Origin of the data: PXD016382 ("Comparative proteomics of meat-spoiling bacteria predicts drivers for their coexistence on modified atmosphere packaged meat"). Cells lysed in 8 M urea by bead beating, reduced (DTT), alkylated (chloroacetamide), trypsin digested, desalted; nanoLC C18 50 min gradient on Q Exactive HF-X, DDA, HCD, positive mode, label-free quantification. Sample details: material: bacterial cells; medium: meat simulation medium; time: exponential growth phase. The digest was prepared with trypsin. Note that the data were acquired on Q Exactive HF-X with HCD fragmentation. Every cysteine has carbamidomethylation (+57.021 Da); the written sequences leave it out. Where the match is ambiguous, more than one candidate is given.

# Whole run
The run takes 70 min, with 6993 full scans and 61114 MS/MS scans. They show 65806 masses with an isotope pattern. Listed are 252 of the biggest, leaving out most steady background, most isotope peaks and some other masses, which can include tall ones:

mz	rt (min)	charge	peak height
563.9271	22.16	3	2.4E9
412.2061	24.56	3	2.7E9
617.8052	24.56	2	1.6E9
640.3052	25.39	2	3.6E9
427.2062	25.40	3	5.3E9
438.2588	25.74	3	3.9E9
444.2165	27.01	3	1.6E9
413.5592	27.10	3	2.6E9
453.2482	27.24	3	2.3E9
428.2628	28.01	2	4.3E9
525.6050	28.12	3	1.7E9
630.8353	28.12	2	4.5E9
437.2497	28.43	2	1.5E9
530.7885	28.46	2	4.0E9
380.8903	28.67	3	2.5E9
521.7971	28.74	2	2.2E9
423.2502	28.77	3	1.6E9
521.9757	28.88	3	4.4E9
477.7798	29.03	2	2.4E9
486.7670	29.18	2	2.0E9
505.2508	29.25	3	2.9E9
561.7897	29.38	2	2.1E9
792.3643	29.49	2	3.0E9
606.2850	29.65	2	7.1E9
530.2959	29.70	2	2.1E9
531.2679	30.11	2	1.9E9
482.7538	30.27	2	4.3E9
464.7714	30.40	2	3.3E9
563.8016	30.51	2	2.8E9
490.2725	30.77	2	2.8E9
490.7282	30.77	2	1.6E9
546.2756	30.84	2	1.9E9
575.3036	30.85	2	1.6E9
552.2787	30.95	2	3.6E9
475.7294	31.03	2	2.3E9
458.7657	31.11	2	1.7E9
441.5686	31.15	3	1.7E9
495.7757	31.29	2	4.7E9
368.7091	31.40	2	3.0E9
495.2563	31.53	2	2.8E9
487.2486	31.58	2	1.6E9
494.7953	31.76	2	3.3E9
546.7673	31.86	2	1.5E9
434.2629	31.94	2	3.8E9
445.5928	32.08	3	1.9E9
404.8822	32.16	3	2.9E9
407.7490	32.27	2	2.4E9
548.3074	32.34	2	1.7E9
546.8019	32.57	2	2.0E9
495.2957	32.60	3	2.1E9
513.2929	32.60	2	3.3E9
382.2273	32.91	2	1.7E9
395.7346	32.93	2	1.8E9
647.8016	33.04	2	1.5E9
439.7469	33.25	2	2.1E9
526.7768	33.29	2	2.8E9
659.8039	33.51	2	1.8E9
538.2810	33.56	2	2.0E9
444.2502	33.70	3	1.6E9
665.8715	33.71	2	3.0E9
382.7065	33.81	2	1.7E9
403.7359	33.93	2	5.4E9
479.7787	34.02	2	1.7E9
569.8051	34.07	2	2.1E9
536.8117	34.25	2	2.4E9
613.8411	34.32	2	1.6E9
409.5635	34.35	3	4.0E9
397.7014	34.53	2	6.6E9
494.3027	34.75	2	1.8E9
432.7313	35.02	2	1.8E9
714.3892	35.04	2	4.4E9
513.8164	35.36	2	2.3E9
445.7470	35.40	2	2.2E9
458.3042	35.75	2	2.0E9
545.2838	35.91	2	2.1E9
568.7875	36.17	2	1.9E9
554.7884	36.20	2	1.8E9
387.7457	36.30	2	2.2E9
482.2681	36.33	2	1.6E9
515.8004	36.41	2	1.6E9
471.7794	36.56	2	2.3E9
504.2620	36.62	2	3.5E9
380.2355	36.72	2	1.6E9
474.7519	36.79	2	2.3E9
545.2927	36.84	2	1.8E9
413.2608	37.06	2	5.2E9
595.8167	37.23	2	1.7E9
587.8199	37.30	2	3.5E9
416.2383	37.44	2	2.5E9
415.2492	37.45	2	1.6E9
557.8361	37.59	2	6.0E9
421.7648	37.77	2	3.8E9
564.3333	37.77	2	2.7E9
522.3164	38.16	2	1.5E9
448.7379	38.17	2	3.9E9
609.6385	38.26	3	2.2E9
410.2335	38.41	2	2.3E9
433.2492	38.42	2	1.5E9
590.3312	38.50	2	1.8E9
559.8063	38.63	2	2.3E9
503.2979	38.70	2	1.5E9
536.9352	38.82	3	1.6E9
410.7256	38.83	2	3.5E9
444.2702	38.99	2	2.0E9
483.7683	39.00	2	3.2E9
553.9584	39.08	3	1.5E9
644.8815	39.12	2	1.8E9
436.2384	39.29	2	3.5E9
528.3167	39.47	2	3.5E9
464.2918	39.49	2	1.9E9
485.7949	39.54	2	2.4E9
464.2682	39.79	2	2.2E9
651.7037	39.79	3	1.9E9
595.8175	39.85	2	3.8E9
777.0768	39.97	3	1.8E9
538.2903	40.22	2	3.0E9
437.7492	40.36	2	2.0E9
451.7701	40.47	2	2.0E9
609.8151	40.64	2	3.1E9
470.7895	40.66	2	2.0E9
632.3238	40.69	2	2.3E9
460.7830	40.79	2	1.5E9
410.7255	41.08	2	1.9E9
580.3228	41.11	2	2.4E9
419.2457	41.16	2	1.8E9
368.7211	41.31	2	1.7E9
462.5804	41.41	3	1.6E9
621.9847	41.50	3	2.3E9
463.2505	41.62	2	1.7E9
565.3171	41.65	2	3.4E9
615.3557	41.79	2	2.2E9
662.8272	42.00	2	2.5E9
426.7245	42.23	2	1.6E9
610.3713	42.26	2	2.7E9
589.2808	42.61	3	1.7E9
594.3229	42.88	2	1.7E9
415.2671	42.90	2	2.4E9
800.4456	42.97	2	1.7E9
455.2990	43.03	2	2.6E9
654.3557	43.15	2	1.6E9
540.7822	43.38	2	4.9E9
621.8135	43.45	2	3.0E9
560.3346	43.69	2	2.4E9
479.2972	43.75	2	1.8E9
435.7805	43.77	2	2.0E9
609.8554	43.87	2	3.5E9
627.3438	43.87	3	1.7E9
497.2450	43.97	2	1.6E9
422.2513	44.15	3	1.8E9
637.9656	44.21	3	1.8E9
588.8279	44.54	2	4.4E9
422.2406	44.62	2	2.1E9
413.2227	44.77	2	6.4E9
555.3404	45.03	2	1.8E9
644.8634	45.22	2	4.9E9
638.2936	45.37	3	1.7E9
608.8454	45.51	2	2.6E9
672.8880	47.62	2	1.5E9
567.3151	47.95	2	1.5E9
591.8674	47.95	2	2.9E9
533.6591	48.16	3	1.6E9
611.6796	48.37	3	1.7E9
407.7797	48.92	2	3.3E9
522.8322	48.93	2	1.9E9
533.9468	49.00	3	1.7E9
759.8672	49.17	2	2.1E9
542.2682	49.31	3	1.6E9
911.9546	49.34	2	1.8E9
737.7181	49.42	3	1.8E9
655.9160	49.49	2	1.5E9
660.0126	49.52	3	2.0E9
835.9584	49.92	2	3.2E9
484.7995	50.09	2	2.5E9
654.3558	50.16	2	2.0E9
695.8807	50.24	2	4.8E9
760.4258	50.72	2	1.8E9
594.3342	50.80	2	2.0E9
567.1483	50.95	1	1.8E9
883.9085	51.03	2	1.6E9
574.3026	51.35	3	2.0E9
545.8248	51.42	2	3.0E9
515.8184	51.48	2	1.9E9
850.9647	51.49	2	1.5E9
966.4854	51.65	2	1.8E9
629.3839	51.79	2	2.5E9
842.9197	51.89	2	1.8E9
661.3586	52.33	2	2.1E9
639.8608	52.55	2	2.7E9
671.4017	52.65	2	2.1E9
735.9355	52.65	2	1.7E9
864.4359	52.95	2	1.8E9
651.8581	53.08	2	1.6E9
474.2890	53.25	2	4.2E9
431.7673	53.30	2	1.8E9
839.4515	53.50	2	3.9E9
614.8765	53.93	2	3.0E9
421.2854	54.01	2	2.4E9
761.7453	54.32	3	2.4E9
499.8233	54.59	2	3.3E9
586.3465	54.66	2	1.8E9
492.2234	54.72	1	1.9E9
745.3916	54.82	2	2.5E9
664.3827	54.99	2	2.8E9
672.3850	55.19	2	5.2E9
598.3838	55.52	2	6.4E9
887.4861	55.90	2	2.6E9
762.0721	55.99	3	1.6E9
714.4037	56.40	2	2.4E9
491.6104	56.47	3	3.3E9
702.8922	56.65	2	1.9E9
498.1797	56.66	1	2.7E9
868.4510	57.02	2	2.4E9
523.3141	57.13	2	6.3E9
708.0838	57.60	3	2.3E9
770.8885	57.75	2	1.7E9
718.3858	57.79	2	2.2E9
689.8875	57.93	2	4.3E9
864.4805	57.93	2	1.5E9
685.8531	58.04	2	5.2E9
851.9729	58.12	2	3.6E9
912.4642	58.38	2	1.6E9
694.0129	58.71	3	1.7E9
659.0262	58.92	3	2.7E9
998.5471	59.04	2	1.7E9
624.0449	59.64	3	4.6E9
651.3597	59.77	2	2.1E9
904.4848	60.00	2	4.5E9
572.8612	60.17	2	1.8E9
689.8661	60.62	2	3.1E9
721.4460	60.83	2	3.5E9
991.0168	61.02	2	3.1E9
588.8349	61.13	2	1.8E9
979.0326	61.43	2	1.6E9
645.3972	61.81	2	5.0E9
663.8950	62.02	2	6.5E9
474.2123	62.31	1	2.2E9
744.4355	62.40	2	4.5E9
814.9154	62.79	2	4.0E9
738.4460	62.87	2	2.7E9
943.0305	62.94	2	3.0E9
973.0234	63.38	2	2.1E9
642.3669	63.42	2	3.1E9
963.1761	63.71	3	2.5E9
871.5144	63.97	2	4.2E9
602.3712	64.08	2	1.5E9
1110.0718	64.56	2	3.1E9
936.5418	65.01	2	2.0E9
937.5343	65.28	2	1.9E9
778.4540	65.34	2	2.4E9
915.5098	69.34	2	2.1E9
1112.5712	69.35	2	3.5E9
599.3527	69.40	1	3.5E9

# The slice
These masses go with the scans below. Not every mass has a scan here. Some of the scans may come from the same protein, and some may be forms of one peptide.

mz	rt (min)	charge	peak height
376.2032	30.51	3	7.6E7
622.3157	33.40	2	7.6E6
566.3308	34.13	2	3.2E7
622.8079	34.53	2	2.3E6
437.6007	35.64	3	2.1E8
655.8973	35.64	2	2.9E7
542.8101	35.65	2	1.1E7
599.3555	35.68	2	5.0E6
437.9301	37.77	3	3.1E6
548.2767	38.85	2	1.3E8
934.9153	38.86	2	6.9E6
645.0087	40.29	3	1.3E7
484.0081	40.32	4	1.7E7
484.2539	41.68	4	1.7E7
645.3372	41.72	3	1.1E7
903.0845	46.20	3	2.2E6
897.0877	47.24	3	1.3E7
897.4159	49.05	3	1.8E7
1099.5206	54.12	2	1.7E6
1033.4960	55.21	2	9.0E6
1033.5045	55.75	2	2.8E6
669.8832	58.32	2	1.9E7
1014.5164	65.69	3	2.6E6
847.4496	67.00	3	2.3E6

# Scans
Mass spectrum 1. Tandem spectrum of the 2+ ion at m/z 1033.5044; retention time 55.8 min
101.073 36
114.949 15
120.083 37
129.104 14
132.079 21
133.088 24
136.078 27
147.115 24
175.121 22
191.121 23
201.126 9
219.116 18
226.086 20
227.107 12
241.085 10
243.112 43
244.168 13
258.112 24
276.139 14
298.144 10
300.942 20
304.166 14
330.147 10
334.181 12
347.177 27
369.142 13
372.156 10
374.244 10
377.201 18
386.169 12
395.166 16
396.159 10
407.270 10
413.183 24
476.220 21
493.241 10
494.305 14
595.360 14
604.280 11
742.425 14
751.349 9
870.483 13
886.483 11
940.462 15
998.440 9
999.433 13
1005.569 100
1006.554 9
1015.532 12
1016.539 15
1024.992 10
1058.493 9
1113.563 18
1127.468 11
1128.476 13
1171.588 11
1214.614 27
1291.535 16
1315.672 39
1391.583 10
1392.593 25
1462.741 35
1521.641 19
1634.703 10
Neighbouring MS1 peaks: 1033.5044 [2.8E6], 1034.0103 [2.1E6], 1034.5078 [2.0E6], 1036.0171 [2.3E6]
Assigned peaks: 147.115 y1 +K, 407.270 y3 +FI, 494.305 y4 +S, 742.425 y6 +FT, 870.483 y7 +Q, 1113.563 y9 +NE, 1214.614 y10 +T, 1315.672 y11 +T, 1462.741 y12 +F, 219.116 b2 +AF, 347.177 b3 +Q, 476.220 b4 +E, 604.280 b5 +Q, 751.349 b6 +F, 129.104 y1-H2O, 330.147 b3-NH3, 191.121 a2, 1024.992 parent-NH3++, 372.156 internal NEQ, 101.073 immonium Q, 120.083 immonium F
Top candidate: AFQEQFTTNEQFTSFIK
Match confidence: highly likely, 90%
From: Actin-like protein N-terminal domain-containing protein (CKN69_04930, A0A2R8A3S3)

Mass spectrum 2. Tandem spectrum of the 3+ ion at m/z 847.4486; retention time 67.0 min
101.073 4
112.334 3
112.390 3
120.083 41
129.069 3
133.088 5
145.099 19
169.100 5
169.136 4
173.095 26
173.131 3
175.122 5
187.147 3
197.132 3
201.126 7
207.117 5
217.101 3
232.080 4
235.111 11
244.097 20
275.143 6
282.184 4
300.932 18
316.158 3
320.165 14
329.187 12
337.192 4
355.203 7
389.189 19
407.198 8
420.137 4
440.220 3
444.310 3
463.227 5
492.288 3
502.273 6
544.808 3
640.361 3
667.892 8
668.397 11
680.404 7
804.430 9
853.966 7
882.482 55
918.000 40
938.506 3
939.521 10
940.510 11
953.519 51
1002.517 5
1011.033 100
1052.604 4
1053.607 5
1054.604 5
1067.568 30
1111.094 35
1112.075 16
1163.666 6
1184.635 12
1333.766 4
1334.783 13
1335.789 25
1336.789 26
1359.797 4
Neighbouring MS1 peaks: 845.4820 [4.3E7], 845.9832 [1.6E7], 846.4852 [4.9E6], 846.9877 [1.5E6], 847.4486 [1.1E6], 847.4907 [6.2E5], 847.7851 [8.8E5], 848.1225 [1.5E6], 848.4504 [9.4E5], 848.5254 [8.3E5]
Assigned peaks: 175.122 y1 +R, 444.310 y3 +LR, 544.808 y9++, 804.430 y13++, 853.966 y14++ +V, 882.482 y15++ +G, 918.000 y16++ +A, 953.519 y17++ +A, 1011.033 y18++ +D, 1067.568 y19++ +I, 1111.094 y20++ +S, 1184.635 y21++ +F, 173.095 b2 +TA, 320.165 b3 +F, 407.198 b4 +S, 1002.517 y18-NH3++, 389.189 b4-H2O, 502.273 b5-H2O, 145.099 a2, 101.073 internal AG-CO, 129.069 internal AG, 173.131 internal SI-CO, 201.126 internal SI, 207.117 internal FS-CO, 217.101 internal FS-H2O, 235.111 internal FS, 463.227 internal FSID, 120.083 immonium F
Top candidate: TAFSIDAAGVNYLETTLEAELRR
Match confidence: almost certain, 99%
From: Actin-like protein N-terminal domain-containing protein (CKN69_04930, A0A2R8A3S3)

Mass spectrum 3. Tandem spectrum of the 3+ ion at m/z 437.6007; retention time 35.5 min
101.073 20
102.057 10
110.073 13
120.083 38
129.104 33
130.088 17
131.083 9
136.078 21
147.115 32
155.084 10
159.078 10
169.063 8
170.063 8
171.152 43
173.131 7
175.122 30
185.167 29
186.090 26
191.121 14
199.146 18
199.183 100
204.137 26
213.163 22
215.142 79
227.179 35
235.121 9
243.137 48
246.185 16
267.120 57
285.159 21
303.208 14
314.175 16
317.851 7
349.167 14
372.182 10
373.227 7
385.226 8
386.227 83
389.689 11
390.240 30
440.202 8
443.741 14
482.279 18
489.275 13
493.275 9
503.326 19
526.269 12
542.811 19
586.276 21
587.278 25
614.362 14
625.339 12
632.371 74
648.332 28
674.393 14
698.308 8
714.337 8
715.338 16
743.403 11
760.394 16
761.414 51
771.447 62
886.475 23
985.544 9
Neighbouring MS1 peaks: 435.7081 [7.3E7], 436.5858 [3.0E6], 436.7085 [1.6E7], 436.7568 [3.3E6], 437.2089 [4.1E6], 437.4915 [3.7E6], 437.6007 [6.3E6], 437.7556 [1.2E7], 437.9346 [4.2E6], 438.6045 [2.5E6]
Assigned peaks: 147.115 y1 +K, 246.185 y2 +V, 489.275 y4 +NE, 674.393 y6 +GK, 771.447 y7 +P, 386.227 y7++, 886.475 y8 +D, 443.741 y8++, 985.544 y9 +V, 493.275 y9++, 542.811 y10++ +V, 227.179 b2 +II, 129.104 y1-H2O, 130.088 y1-NH3, 199.183 a2, 314.175 internal VVD, 526.269 internal PGKNE, 625.339 internal PGKNEV, 102.057 immonium E
Top candidate: IIVVDPGKNEVK
Match confidence: almost certain, 99%
From: Actin-like protein N-terminal domain-containing protein (CKN69_04930, A0A2R8A3S3)
Likely also present: LEEISVGK (2+, m/z 437.75): 204.137 y2, 243.137 b2, 303.208 y3, 372.182 b3, 390.240 y4, 503.326 y5, 632.371 y6, 761.414 y7

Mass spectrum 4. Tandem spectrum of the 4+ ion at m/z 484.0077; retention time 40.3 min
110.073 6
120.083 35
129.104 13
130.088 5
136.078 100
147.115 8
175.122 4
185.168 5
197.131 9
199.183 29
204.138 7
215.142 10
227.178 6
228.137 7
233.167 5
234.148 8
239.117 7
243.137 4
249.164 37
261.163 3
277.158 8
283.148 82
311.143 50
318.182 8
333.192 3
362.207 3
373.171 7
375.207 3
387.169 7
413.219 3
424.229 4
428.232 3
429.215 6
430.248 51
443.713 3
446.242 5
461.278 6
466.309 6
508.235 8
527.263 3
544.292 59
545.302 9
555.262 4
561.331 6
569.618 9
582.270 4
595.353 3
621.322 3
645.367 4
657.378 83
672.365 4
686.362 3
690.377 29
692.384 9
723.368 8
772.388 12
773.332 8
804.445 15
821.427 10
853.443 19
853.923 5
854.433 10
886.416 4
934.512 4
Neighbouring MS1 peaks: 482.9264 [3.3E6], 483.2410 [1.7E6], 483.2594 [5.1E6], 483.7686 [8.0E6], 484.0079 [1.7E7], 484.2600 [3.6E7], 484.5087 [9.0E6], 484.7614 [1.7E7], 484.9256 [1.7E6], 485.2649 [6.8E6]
Assigned peaks: 147.115 y1 +K, 204.138 y2 +G, 318.182 y3 +N, 446.242 y4 +Q, 692.384 y6 +FV, 821.427 y7 +E, 934.512 y8 +I, 686.362 y12++, 772.388 y14++ +GD, 853.923 y15++ +Y, 569.618 y15+++, 227.178 b2 +LI, 621.322 b11++, 129.104 y1-H2O, 130.088 y1-NH3, 428.232 y4-H2O, 429.215 y4-NH3, 544.292 b5-H2O, 199.183 a2, 375.207 internal FVQ, 110.073 immonium H, 120.083 immonium F, 136.078 immonium Y
Top candidate: LIYGDKDGHIEFVQNGK
Match confidence: almost certain, 99%
From: Actin-like protein N-terminal domain-containing protein (CKN69_04930, A0A2R8A3S3)

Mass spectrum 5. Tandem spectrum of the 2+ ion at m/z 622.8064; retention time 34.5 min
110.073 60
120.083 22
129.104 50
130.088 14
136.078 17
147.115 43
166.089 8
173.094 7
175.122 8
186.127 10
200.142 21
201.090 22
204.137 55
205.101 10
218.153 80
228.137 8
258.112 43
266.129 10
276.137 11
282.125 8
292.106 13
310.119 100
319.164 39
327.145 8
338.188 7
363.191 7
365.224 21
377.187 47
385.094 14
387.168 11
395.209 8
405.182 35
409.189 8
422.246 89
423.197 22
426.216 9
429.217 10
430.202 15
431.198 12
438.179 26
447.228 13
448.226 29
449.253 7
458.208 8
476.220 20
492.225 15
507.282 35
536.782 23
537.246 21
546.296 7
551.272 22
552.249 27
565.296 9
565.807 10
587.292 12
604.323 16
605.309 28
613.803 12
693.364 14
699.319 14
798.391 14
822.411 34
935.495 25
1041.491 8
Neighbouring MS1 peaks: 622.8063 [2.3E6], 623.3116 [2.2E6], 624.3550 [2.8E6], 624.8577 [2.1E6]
Assigned peaks: 147.115 y1 +K, 204.137 y2 +G, 319.164 y3 +N(+0.98), 447.228 y4 +Q, 546.296 y5 +V, 693.364 y6 +F, 822.411 y7 +E, 935.495 y8 +I, 536.782 y9++ +H, 565.296 y10++ +G, 310.119 b3 +DGH, 552.249 b5 +IE, 699.319 b6 +F, 798.391 b7 +V, 129.104 y1-H2O, 130.088 y1-NH3, 186.127 y2-H2O, 429.217 y4-H2O, 430.202 y4-NH3, 292.106 b3-H2O, 282.125 a3, 613.803 parent-H2O++, 200.142 internal VQ-CO, 228.137 internal VQ, 110.073 immonium H, 120.083 immonium F
Top candidate: DGHIEFVQN(+0.98)GK
Match confidence: almost certain, 99%
From: Actin-like protein N-terminal domain-containing protein (CKN69_04930, A0A2R8A3S3)

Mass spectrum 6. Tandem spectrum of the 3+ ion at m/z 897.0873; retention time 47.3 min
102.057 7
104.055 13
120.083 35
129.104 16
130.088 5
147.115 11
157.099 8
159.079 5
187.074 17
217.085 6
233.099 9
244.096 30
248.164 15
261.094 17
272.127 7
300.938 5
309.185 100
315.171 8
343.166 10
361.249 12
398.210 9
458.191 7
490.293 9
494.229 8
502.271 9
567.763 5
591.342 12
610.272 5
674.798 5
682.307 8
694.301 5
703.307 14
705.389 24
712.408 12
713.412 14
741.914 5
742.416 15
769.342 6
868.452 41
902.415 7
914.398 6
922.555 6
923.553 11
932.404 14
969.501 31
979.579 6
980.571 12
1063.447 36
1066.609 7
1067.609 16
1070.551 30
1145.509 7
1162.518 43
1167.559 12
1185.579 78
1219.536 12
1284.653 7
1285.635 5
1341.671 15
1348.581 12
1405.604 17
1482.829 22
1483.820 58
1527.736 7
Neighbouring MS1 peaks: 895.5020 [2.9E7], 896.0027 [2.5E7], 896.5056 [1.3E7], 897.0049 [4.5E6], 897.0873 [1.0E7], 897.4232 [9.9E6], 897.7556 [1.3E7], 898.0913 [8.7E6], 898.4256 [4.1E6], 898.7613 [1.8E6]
Assigned peaks: 147.115 y1 +K, 248.164 y2 +T, 361.249 y3 +L, 490.293 y4 +E, 591.342 y5 +T, 705.389 y6 +N, 868.452 y7 +Y, 969.501 y8 +T, 1070.551 y9 +T, 1185.579 y10 +D, 1284.653 y11 +V, 1341.671 y12 +G, 1527.736 y14 +GE, 261.094 b2 +ME, 682.307 b6, 769.342 b7 +S, 932.404 b8 +Y, 1063.447 b9 +M, 1162.518 b10 +V, 1219.536 b11 +G, 610.272 b11++, 1348.581 b12 +E, 674.798 b12++, 1405.604 b13 +G, 703.307 b13++, 129.104 y1-H2O, 130.088 y1-NH3, 1167.559 y10-H2O, 914.398 b8-H2O, 458.191 b8-NH3++, 694.301 b13-H2O++, 233.099 a2, 157.099 internal VG, 159.079 internal GE-CO, 187.074 internal GE, 217.085 internal DT, 244.096 internal GEG, 272.127 internal GVD, 343.166 internal VGEG, 102.057 immonium E, 104.055 immonium M
Top candidate: MELNGHSYMVGEGVDTTYNTELTK
Match confidence: almost certain, 99%
From: Actin-like protein N-terminal domain-containing protein (CKN69_04930, A0A2R8A3S3)

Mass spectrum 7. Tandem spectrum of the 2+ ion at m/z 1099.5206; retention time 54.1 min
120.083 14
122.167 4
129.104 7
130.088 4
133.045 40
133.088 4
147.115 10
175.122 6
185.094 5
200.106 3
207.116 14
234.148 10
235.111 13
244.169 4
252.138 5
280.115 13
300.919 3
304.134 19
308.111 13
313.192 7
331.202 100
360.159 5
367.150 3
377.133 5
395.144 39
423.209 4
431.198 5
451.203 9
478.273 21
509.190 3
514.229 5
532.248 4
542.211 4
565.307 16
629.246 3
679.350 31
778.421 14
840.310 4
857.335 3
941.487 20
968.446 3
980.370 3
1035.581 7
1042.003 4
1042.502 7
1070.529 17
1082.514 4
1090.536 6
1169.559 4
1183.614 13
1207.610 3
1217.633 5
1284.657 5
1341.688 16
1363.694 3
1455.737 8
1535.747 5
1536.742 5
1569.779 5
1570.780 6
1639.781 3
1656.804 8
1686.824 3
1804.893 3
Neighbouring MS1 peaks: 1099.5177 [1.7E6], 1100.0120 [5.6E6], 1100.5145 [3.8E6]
Assigned peaks: 147.115 y1 +K, 234.148 y2 +S, 331.202 y3 +P, 478.273 y4 +F, 565.307 y5 +S, 679.350 y6 +N, 778.421 y7 +V, 941.487 y8 +Y, 1070.529 y9 +E, 1183.614 y10 +L, 1284.657 y11 +T, 1341.688 y12 +G, 1455.737 y13 +N, 1569.779 y14 +N, 1656.804 y15 +S, 235.111 b2 +SF, 395.144 b3 +C, 542.211 b4 +F, 629.246 b5 +S, 857.335 b7 +NN, 129.104 y1-H2O, 130.088 y1-NH3, 313.192 y3-H2O, 1639.781 y15-NH3, 377.133 b3-H2O, 840.310 b7-NH3, 207.116 a2, 367.150 a3, 185.094 internal PS, 280.115 internal FC-CO, 308.111 internal FC, 509.190 internal CFSN, 120.083 immonium F, 133.045 immonium C(cam), 1570.780 y14 isotope
Top candidate: SFCFSNNGTLEYVNSFPSK
Match confidence: highly likely, 90%
From: Actin-like protein N-terminal domain-containing protein (CKN69_04930, A0A2R8A3S3)

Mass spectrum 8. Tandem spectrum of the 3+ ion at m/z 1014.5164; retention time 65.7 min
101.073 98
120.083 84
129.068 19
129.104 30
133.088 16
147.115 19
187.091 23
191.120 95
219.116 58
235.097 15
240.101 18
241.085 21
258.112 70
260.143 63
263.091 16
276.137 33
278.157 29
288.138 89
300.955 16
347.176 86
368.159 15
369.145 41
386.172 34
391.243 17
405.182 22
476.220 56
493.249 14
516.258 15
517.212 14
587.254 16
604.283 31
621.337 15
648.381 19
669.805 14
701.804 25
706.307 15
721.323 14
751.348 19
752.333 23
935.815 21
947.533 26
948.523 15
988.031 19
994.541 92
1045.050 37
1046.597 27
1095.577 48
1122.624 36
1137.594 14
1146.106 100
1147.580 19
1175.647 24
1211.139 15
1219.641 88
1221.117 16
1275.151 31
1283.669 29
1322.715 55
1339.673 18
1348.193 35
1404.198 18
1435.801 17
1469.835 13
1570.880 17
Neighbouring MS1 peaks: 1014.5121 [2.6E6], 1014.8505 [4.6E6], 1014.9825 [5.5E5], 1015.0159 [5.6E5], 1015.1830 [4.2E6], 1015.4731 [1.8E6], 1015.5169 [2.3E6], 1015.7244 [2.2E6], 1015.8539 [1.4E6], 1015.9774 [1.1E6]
Against scan 1, the neutral mass is about 975.53 Da heavier. Recurring here: scan 1's b2, b3, b4, b5, b6 and y1. Shifted by that mass: scan 1's y4 to 1469.835 (y12 here).
Assigned peaks: 147.115 y1 +K, 278.157 y2 +M, 391.243 y3 +L, 621.337 y5 +TE, 994.541 y8 +PLY, 1469.835 y12, 1570.880 y13 +T, 988.031 y16++ +EQF, 1045.050 y17++ +N, 1095.577 y18++ +T, 1146.106 y19++ +T, 1219.641 y20++ +F, 1283.669 y21++ +Q, 1348.193 y22++ +E, 219.116 b2 +AF, 347.176 b3 +Q, 476.220 b4 +E, 604.283 b5 +Q, 751.348 b6 +F, 129.104 y1-H2O, 1137.594 y19-NH3++, 1211.139 y20-NH3++, 1275.151 y21-NH3++, 1339.673 y22-NH3++, 587.254 b5-NH3, 191.120 a2, 240.101 internal QE-H2O, 258.112 internal QE, 276.137 internal FQ, 368.159 internal QEQ-H2O, 386.172 internal QEQ, 405.182 internal FQE, 101.073 immonium Q, 120.083 immonium F
Top candidate: AFQEQFTTNEQFTSFIKPLYTELMK
Match confidence: almost certain, 99%
From: Actin-like protein N-terminal domain-containing protein (CKN69_04930, A0A2R8A3S3)

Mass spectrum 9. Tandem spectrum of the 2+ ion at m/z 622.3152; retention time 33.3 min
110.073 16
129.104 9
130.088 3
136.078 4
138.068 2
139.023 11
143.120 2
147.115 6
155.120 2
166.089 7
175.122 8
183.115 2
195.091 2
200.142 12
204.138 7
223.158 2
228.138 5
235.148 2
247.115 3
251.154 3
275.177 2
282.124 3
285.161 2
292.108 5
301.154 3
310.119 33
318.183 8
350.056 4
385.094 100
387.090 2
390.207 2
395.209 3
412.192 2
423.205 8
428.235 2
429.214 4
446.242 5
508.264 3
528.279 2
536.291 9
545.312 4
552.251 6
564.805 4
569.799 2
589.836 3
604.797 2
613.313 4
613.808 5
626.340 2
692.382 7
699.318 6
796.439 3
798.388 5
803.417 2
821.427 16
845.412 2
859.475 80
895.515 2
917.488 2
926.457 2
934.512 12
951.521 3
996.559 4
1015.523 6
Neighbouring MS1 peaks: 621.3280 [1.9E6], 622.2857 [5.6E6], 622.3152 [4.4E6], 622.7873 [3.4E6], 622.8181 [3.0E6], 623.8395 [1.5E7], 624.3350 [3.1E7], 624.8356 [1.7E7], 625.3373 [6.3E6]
Relative to scan 5, the neutral mass is about 0.98 Da lighter. Recurring here: scan 5's b3, b5, b6, b7, y1 and y2. Shifted by that mass: scan 5's y3 to 318.183, y4 to 446.242, y5 to 545.312, y6 to 692.382, y7 to 821.427.
Assigned peaks: 147.115 y1 +K, 204.138 y2 +G, 318.183 y3 +N, 446.242 y4 +Q, 545.312 y5 +V, 692.382 y6 +F, 821.427 y7 +E, 934.512 y8 +I, 536.291 y9++ +H, 564.805 y10++ +G, 310.119 b3 +DGH, 423.205 b4 +I, 552.251 b5 +E, 699.318 b6 +F, 798.388 b7 +V, 926.457 b8 +Q, 129.104 y1-H2O, 130.088 y1-NH3, 301.154 y3-NH3, 429.214 y4-NH3, 803.417 y7-H2O, 917.488 y8-NH3, 292.108 b3-H2O, 282.124 a3, 395.209 a4, 613.313 parent-H2O++, 613.808 parent-NH3++, 390.207 internal IEF, 110.073 immonium H
Top candidate: DGHIEFVQNGK
Match confidence: almost certain, 99%
From: Actin-like protein N-terminal domain-containing protein (CKN69_04930, A0A2R8A3S3)

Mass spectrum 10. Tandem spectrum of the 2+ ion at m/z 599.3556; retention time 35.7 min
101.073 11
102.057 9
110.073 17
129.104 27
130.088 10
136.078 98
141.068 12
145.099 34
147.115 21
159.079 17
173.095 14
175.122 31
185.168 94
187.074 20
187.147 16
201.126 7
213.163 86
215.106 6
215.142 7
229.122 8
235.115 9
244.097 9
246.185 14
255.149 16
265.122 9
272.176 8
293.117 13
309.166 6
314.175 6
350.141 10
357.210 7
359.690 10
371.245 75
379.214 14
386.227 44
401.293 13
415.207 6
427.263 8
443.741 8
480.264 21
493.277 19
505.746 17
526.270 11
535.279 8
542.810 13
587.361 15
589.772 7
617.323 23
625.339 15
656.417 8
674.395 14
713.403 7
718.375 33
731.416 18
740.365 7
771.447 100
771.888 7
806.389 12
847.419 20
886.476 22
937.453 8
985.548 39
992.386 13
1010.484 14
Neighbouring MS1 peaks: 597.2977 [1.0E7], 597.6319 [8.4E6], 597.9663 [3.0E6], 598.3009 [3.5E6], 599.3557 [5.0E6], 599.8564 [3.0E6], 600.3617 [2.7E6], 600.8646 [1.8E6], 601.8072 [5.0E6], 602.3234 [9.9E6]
Against scan 3, the neutral mass is about 113.08 Da lighter. The peaks in common include scan 3's y6, y7, y7++, y8, y8++, y9, y9++ and y10++.
Assigned peaks: 147.115 y1 +K, 246.185 y2 +V, 674.395 y6, 771.447 y7 +P, 386.227 y7++, 886.476 y8 +D, 443.741 y8++, 985.548 y9 +V, 493.277 y9++, 542.810 y10++ +V, 213.163 b2 +IV, 427.263 b4 +VD, 129.104 y1-H2O, 130.088 y1-NH3, 185.168 a2, 314.175 internal VVD, 526.270 internal PGKNE, 625.339 internal PGKNEV, 102.057 immonium E
Top candidate: IVVDPGKNEVK
Match confidence: almost certain, 99%
From: Actin-like protein N-terminal domain-containing protein (CKN69_04930, A0A2R8A3S3)

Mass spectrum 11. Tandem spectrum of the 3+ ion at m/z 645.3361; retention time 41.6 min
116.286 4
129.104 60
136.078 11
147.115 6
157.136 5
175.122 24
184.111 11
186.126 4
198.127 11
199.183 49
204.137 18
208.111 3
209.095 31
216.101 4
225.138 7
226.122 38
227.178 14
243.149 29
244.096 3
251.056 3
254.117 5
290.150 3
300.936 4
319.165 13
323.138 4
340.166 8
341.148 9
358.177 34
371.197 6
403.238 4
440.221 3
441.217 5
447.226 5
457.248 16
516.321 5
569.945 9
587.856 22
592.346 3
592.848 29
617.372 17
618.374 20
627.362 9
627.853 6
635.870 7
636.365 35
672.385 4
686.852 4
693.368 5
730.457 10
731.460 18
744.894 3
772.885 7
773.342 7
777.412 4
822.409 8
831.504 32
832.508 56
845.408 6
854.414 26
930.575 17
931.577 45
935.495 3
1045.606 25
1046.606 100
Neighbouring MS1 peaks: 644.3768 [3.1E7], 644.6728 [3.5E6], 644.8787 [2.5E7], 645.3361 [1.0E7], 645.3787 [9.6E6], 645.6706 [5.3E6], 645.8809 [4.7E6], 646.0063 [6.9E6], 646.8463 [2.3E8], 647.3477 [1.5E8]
Compared with scan 4, this peptide measures about 0.98 Da heavier. The peaks in common include that scan's b2, y1 and y2. Moved by the same mass: that scan's y3 to 319.165, y4 to 447.226, y6 to 693.368, y7 to 822.409, y8 to 935.495.
Assigned peaks: 147.115 y1 +K, 204.137 y2 +G, 319.165 y3 +N(+0.98), 447.226 y4 +Q, 693.368 y6 +FV, 822.409 y7 +E, 935.495 y8 +I, 686.852 y12++, 772.885 y14++ +GD, 854.414 y15++ +Y, 569.945 y15+++, 227.178 b2 +LI, 129.104 y1-H2O, 186.126 y2-H2O, 672.385 b6-H2O, 845.408 b8-NH3, 199.183 a2, 136.078 immonium Y
Top candidate: LIYGDKDGHIEFVQN(+0.98)GK
Match confidence: almost certain, 99%
From: Actin-like protein N-terminal domain-containing protein (CKN69_04930, A0A2R8A3S3)

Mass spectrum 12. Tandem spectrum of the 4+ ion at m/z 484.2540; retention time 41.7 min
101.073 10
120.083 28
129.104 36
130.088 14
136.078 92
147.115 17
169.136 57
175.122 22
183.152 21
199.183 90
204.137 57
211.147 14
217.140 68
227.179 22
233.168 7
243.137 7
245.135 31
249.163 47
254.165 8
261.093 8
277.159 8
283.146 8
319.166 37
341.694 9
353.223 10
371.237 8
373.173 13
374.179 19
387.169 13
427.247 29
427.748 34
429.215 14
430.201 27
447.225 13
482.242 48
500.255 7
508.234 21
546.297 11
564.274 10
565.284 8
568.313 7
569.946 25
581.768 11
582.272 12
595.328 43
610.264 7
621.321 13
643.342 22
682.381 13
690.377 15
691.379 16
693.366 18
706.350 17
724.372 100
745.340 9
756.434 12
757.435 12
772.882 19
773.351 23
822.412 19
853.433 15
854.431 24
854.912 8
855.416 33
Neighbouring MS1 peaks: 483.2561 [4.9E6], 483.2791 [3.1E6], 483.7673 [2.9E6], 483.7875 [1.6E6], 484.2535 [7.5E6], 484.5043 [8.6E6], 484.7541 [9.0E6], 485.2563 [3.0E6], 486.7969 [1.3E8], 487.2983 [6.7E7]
Same neutral mass as scan 11, in a different charge state and at about the same time. The peaks in common include scan 11's y1, y2, y3, y4, y6, y7, y14++ and y15+++.
Assigned peaks: 147.115 y1 +K, 204.137 y2 +G, 319.166 y3 +N(+0.98), 447.225 y4 +Q, 546.297 y5 +V, 693.366 y6 +F, 822.412 y7 +E, 772.882 y14++, 569.946 y15+++ +Y, 227.179 b2 +LI, 500.255 b9++, 621.321 b11++ +IE, 129.104 y1-H2O, 130.088 y1-NH3, 429.215 y4-H2O, 430.201 y4-NH3, 199.183 a2, 101.073 immonium Q, 120.083 immonium F, 136.078 immonium Y
Top candidate: LIYGDKDGHIEFVQN(+0.98)GK
Match confidence: almost certain, 99%
From: Actin-like protein N-terminal domain-containing protein (CKN69_04930, A0A2R8A3S3)

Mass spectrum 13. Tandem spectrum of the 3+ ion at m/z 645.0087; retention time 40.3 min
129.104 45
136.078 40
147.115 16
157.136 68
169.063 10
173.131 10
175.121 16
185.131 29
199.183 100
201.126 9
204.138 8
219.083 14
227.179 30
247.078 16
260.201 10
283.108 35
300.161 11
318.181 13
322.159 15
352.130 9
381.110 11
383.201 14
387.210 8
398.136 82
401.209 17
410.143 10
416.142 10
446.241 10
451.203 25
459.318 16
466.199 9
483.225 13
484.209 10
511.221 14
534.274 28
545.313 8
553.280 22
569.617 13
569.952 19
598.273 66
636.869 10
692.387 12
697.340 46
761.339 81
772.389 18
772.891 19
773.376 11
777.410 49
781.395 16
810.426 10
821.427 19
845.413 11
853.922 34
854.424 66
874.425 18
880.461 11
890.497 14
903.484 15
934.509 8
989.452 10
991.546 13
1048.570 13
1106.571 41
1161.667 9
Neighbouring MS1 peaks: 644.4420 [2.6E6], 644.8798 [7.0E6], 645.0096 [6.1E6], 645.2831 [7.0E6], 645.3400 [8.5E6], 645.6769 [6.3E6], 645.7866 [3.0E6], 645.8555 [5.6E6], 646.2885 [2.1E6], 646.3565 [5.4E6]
Same neutral mass as scan 4, at another charge and at about the same time. Shared peaks include that scan's y3, y4, y6, y7, y8, y14++, y15++ and y15+++.
Assigned peaks: 147.115 y1 +K, 204.138 y2 +G, 318.181 y3 +N, 446.241 y4 +Q, 545.313 y5 +V, 692.387 y6 +F, 821.427 y7 +E, 934.509 y8 +I, 772.389 y14++, 853.922 y15++ +Y, 569.617 y15+++, 227.179 b2 +LI, 129.104 y1-H2O, 845.413 b8-NH3, 199.183 a2, 136.078 immonium Y, 569.952 y15+++ isotope, 772.891 y14++ isotope, 854.424 y15++ isotope
Top candidate: LIYGDKDGHIEFVQNGK
Match confidence: almost certain, 99%
From: Actin-like protein N-terminal domain-containing protein (CKN69_04930, A0A2R8A3S3)
Likely also present: EGNDLYFEM(+15.99)R (2+, m/z 645.28): 175.121 y1, 322.159 y2, 451.203 y3, 598.273 y4, 761.339 y5, 874.425 y6, 989.452 y7

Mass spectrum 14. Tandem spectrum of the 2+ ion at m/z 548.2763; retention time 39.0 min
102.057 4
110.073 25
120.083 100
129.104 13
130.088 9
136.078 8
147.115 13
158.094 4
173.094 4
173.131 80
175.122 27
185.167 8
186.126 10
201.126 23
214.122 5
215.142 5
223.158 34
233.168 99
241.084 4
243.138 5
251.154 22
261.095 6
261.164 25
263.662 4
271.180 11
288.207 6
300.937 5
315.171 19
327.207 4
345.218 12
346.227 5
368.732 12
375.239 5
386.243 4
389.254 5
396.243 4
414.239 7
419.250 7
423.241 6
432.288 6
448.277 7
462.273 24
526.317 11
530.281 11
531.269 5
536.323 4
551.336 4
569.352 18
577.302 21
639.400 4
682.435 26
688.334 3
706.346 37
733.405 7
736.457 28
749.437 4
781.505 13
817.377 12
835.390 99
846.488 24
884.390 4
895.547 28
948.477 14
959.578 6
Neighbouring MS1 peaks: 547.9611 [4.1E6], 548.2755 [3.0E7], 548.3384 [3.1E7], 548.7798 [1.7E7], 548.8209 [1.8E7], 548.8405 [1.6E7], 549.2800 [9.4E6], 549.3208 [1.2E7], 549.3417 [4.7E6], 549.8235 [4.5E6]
Assigned peaks: 175.122 y1 +R, 288.207 y2 +L, 375.239 y3 +S, 462.273 y4 +S, 577.302 y5 +D, 706.346 y6 +E, 835.390 y7 +E, 948.477 y8 +L, 261.164 b2 +FL, 158.094 y1-NH3, 271.180 y2-NH3, 688.334 y6-H2O, 817.377 y7-H2O, 233.168 a2, 215.142 internal LE-CO, 243.138 internal LE, 102.057 immonium E, 120.083 immonium F
Top candidate: FLEEDSSLR
Match confidence: almost certain, 99%
From: Actin-like protein N-terminal domain-containing protein (CKN69_04930, A0A2R8A3S3)
Likely also present: SLNVIHTALK (2+, m/z 548.34): 147.115 y1, 201.126 b2, 315.171 b3, 414.239 b4, 432.288 y4, 569.352 y5, 682.435 y6, 781.505 y7, 895.547 y8

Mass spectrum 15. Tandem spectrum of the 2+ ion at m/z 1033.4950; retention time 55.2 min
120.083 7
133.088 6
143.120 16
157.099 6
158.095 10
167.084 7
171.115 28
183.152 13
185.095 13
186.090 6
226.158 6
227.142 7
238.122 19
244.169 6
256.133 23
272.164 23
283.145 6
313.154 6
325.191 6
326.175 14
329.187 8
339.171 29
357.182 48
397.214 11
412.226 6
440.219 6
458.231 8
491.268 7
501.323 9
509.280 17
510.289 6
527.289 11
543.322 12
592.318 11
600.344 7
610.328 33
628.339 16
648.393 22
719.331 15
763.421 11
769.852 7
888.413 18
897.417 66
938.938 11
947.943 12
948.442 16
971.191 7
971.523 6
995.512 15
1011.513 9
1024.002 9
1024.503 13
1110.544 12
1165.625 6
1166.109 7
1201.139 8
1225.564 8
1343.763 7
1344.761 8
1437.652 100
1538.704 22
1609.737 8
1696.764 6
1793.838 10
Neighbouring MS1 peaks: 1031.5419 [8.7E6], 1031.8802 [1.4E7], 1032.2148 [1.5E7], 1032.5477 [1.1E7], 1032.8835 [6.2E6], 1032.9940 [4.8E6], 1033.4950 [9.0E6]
Assigned peaks: 501.323 y4, 648.393 y5 +F, 763.421 y6 +D, 995.512 y8 +TM, 1110.544 y9 +D, 1225.564 y10 +D, 1437.652 y12 +PD, 719.331 y12++, 1538.704 y13 +T, 769.852 y13++, 1609.737 y14 +A, 1696.764 y15 +S, 1793.838 y16 +P, 897.417 y16++, 947.943 y17++ +T, 171.115 b2 +GL, 272.164 b3 +T, 527.289 b6 +PSA, 628.339 b7 +T, 888.413 y16-H2O++, 938.938 y17-H2O++, 509.280 b6-H2O, 610.328 b7-H2O, 143.120 a2, 244.169 a3, 600.344 a7, 157.099 internal PS-CO, 167.084 internal PS-H2O, 185.095 internal PS, 238.122 internal PSA-H2O, 256.133 internal PSA, 357.182 internal TPSA, 120.083 immonium F, 948.442 y17++ isotope
Top candidate: GLTPSATPDDDTMDFNRVL isolated at M+1
Match confidence: almost certain, 99%
From: Actin-like protein N-terminal domain-containing protein (CKN69_04930, A0A2R8A3S3)

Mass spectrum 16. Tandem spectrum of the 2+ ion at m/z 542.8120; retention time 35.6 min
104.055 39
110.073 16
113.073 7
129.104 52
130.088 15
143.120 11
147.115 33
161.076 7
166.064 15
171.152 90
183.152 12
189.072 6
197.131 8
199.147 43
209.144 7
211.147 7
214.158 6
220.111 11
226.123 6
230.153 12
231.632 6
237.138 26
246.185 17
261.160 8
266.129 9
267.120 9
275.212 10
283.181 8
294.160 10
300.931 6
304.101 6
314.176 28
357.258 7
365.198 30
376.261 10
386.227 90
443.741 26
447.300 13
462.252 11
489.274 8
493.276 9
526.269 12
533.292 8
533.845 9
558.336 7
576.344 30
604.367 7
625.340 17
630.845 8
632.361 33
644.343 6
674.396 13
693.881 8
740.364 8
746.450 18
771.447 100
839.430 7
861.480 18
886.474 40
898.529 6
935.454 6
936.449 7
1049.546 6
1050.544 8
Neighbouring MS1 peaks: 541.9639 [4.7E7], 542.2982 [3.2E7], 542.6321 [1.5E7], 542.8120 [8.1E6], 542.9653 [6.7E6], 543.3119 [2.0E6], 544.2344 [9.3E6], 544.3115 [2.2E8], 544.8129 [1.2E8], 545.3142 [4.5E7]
Against scan 10, the neutral mass is about 113.09 Da lighter. The two peak together, so the shorter may have broken off the longer in the ion source. Recurring here: scan 10's y1, y2, y6, y7, y7++, y8, y8++ and y9++. Shifted by that mass: that scan's b4 to 314.176 (b3 here).
Assigned peaks: 147.115 y1 +K, 246.185 y2 +V, 489.274 y4 +NE, 674.396 y6 +GK, 771.447 y7 +P, 386.227 y7++, 886.474 y8 +D, 443.741 y8++, 493.276 y9++ +V, 199.147 b2 +VV, 314.176 b3 +D, 839.430 b8, 129.104 y1-H2O, 130.088 y1-NH3, 171.152 a2, 283.181 internal PGK, 526.269 internal PGKNE, 625.340 internal PGKNEV
Top candidate: VVDPGKNEVK
Match confidence: almost certain, 99%
From: Actin-like protein N-terminal domain-containing protein (CKN69_04930, A0A2R8A3S3)

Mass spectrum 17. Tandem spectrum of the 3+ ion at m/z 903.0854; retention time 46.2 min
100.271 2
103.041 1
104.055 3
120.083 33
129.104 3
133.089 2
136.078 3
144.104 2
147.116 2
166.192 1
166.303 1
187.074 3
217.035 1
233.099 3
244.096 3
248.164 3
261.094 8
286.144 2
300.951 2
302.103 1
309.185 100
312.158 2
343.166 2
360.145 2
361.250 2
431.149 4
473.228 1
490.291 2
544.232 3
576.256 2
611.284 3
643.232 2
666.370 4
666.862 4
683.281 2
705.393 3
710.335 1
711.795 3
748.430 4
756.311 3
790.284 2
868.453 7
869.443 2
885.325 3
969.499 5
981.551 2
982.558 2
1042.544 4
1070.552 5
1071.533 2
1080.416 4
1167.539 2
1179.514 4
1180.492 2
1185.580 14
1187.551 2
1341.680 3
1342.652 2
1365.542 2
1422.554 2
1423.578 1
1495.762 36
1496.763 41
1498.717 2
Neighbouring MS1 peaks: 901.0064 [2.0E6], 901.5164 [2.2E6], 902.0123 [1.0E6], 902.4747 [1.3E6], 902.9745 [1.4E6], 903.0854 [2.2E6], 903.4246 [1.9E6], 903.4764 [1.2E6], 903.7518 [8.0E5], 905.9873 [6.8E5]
Assigned peaks: 147.116 y1 +K, 248.164 y2 +T, 361.250 y3 +L, 490.291 y4 +E, 705.393 y6 +NT, 868.453 y7 +Y, 969.499 y8 +T, 1070.552 y9 +T, 1185.580 y10 +D, 1341.680 y12 +GV, 261.094 b2 +ME, 683.281 b6, 1080.416 b9 +SYM(+15.99), 1179.514 b10 +V, 1365.542 b12 +GE, 711.795 b13++ +G, 129.104 y1-H2O, 233.099 a2, 104.055 immonium M, 136.078 immonium Y
Top candidate: MELN(+0.98)GHSYM(+15.99)VGEGVDTTYNTELTK isolated at M+1
Match confidence: highly likely, 90%
From: Actin-like protein N-terminal domain-containing protein (CKN69_04930, A0A2R8A3S3)

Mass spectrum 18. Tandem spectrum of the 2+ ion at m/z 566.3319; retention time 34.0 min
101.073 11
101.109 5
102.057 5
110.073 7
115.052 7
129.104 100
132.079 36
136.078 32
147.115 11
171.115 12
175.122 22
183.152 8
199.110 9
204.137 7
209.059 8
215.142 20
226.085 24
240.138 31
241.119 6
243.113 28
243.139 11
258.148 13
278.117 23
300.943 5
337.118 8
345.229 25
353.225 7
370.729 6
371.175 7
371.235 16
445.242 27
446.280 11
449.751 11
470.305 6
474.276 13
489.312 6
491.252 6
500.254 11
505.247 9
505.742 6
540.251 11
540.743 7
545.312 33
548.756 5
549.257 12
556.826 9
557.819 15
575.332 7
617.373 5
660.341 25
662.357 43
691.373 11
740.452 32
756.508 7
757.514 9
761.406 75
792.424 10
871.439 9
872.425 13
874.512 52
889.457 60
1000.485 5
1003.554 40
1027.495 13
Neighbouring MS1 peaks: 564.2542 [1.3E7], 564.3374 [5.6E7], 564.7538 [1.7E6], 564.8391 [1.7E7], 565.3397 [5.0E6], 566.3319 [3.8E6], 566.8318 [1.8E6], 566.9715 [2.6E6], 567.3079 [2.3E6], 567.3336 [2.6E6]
Assigned peaks: 175.122 y1 +R, 446.280 y4 +LAS, 662.357 y6 +SE, 874.512 y8 +IV, 1003.554 y9 +E, 258.148 b2 +KE, 371.235 b3 +I, 470.305 b4 +V, 240.138 b2-H2O, 241.119 b2-NH3, 353.225 b3-H2O, 101.109 a1, 557.819 parent-NH3++, 102.057 immonium E
Top candidate: KEIVSELASR
Match confidence: almost certain, 99%
From: Actin-like protein N-terminal domain-containing protein (CKN69_04930, A0A2R8A3S3)

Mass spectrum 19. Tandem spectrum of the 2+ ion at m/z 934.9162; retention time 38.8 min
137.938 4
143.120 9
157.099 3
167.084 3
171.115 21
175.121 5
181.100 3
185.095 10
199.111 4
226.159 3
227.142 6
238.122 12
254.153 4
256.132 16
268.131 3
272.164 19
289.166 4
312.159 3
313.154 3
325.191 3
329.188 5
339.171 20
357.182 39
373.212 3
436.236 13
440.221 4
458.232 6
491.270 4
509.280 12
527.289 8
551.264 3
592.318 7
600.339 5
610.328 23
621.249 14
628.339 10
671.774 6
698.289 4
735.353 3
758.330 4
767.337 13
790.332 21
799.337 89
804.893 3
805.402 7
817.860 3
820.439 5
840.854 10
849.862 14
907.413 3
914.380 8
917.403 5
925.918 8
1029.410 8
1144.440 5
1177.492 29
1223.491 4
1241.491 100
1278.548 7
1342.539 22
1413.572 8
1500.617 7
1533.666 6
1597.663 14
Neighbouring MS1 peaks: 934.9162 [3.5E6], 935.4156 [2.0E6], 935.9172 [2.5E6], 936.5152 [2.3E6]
Assigned peaks: 175.121 y1 +R, 289.166 y2 +N, 436.236 y3 +F, 551.264 y4 +D, 914.380 y7 +DTM(+15.99), 1029.410 y8 +D, 1144.440 y9 +D, 1241.491 y10 +P, 621.249 y10++, 1342.539 y11 +T, 671.774 y11++, 1413.572 y12 +A, 1500.617 y13 +S, 1597.663 y14 +P, 849.862 y15++ +T, 171.115 b2 +GL, 272.164 b3 +T, 527.289 b6 +PSA, 628.339 b7 +T, 735.353 y6-CH4SO, 1177.492 y10-CH4SO, 1278.548 y11-CH4SO, 1533.666 y14-CH4SO, 790.332 y14-H2O++, 817.860 y15-CH4SO++, 840.854 y15-H2O++, 254.153 b3-H2O, 509.280 b6-H2O, 610.328 b7-H2O, 143.120 a2, 600.339 a7, 157.099 internal PS-CO, 167.084 internal PS-H2O, 181.100 internal TP-H2O, 185.095 internal PS, 199.111 internal TP, 238.122 internal PSA-H2O, 256.132 internal PSA, 357.182 internal TPSA
Top candidate: GLTPSATPDDDTM(+15.99)DFNR
Match confidence: almost certain, 99%
From: Actin-like protein N-terminal domain-containing protein (CKN69_04930, A0A2R8A3S3)

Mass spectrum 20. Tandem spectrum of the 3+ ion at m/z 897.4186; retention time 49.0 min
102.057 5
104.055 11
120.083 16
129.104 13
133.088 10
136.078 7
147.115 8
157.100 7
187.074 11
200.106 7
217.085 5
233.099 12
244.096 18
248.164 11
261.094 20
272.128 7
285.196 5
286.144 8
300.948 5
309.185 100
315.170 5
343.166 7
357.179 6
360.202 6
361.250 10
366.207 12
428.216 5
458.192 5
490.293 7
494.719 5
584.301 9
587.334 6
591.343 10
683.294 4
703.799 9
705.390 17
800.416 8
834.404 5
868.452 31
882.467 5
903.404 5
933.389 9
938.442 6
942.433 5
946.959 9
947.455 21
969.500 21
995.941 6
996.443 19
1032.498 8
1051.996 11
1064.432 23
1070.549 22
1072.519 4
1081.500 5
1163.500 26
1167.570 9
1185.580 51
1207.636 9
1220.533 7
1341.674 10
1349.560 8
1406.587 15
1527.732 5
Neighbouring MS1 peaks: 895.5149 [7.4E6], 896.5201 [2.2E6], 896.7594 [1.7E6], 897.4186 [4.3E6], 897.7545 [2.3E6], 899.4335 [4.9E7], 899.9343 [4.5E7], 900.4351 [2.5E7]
Relative to scan 6, this peptide measures about 0.99 Da heavier. The peaks in common include scan 6's y5, y6, y7, y8, y9, y10, y12 and y14. Moved by the same mass: scan 6's b6 to 683.294, b8 to 933.389, b9 to 1064.432, b10 to 1163.500, b11 to 1220.533.
Assigned peaks: 147.115 y1 +K, 248.164 y2 +T, 361.250 y3 +L, 490.293 y4 +E, 591.343 y5 +T, 705.390 y6 +N, 868.452 y7 +Y, 969.500 y8 +T, 1070.549 y9 +T, 1185.580 y10 +D, 1341.674 y12 +GV, 1527.732 y14 +GE, 261.094 b2 +ME, 683.294 b6, 933.389 b8 +SY, 1064.432 b9 +M, 1163.500 b10 +V, 1220.533 b11 +G, 1349.560 b12 +E, 1406.587 b13 +G, 703.799 b13++, 129.104 y1-H2O, 1167.570 y10-H2O, 458.192 b8-H2O++, 233.099 a2, 157.100 internal VG, 187.074 internal GE, 217.085 internal DT, 244.096 internal GEG, 272.128 internal GVD, 286.144 internal LN(+0.98)G, 343.166 internal VGEG, 102.057 immonium E, 104.055 immonium M, 136.078 immonium Y
Top candidate: MELN(+0.98)GHSYMVGEGVDTTYNTELTK
Match confidence: highly likely, 95%
From: Actin-like protein N-terminal domain-containing protein (CKN69_04930, A0A2R8A3S3)

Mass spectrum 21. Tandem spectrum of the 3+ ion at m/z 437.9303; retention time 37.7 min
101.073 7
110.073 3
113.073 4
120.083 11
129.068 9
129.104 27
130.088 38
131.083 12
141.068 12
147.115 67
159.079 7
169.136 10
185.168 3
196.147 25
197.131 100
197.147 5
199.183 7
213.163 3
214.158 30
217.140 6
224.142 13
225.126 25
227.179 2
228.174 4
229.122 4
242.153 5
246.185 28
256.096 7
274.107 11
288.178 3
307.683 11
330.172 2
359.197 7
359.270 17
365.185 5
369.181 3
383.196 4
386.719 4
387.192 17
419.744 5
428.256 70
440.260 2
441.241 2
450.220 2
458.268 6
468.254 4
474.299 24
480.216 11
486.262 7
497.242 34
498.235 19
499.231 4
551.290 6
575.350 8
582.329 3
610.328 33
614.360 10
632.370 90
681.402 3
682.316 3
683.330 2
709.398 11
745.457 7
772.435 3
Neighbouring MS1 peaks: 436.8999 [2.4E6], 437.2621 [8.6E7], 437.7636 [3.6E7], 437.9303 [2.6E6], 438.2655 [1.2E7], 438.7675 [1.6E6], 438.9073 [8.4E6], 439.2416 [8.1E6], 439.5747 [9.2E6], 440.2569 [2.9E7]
Assigned peaks: none
Top candidate: unidentified

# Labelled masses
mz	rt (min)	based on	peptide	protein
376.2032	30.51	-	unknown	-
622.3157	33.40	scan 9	DGHIEFVQNGK	Actin-like protein N-terminal domain-containing protein (A0A2R8A3S3)
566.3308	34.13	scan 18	KEIVSELASR	Actin-like protein N-terminal domain-containing protein (A0A2R8A3S3)
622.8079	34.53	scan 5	DGHIEFVQN(+0.98)GK	Actin-like protein N-terminal domain-containing protein (A0A2R8A3S3)
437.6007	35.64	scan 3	IIVVDPGKNEVK	Actin-like protein N-terminal domain-containing protein (A0A2R8A3S3)
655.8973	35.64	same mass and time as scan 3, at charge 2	IIVVDPGKNEVK	Actin-like protein N-terminal domain-containing protein (A0A2R8A3S3)
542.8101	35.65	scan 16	VVDPGKNEVK	Actin-like protein N-terminal domain-containing protein (A0A2R8A3S3)
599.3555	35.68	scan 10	IVVDPGKNEVK	Actin-like protein N-terminal domain-containing protein (A0A2R8A3S3)
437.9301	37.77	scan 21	unknown	-
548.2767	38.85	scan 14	FLEEDSSLR	Actin-like protein N-terminal domain-containing protein (A0A2R8A3S3)
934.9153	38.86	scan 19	GLTPSATPDDDTM(+15.99)DFNR	Actin-like protein N-terminal domain-containing protein (A0A2R8A3S3)
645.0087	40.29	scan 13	LIYGDKDGHIEFVQNGK	Actin-like protein N-terminal domain-containing protein (A0A2R8A3S3)
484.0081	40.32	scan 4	LIYGDKDGHIEFVQNGK	Actin-like protein N-terminal domain-containing protein (A0A2R8A3S3)
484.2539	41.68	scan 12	LIYGDKDGHIEFVQN(+0.98)GK	Actin-like protein N-terminal domain-containing protein (A0A2R8A3S3)
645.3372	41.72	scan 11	LIYGDKDGHIEFVQN(+0.98)GK	Actin-like protein N-terminal domain-containing protein (A0A2R8A3S3)
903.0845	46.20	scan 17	MELN(+0.98)GHSYM(+15.99)VGEGVDTTYNTELTK isolated at M+1	Actin-like protein N-terminal domain-containing protein (A0A2R8A3S3)
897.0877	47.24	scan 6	MELNGHSYMVGEGVDTTYNTELTK	Actin-like protein N-terminal domain-containing protein (A0A2R8A3S3)
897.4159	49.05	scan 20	MELN(+0.98)GHSYMVGEGVDTTYNTELTK	Actin-like protein N-terminal domain-containing protein (A0A2R8A3S3)
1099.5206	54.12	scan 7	SFCFSNNGTLEYVNSFPSK	Actin-like protein N-terminal domain-containing protein (A0A2R8A3S3)
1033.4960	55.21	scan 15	GLTPSATPDDDTMDFNRVL isolated at M+1	Actin-like protein N-terminal domain-containing protein (A0A2R8A3S3)
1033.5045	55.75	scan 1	AFQEQFTTNEQFTSFIK	Actin-like protein N-terminal domain-containing protein (A0A2R8A3S3)
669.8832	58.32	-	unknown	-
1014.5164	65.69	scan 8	AFQEQFTTNEQFTSFIKPLYTELMK	Actin-like protein N-terminal domain-containing protein (A0A2R8A3S3)
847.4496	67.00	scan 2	TAFSIDAAGVNYLETTLEAELRR	Actin-like protein N-terminal domain-containing protein (A0A2R8A3S3)

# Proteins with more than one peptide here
- Scans 1, 2, 3, 4, 5, 6, 7, 8, 9, 10, 11, 12, 13, 14, 15, 16, 17, 18, 19 and 20: 14 peptides of Actin-like protein N-terminal domain-containing protein (CKN69_04930, A0A2R8A3S3). These scans cover residues 3-33, 42-50, 54-77, 126-142, 196-218, 267-276, 330-354 and 363-381 of its 381 residues.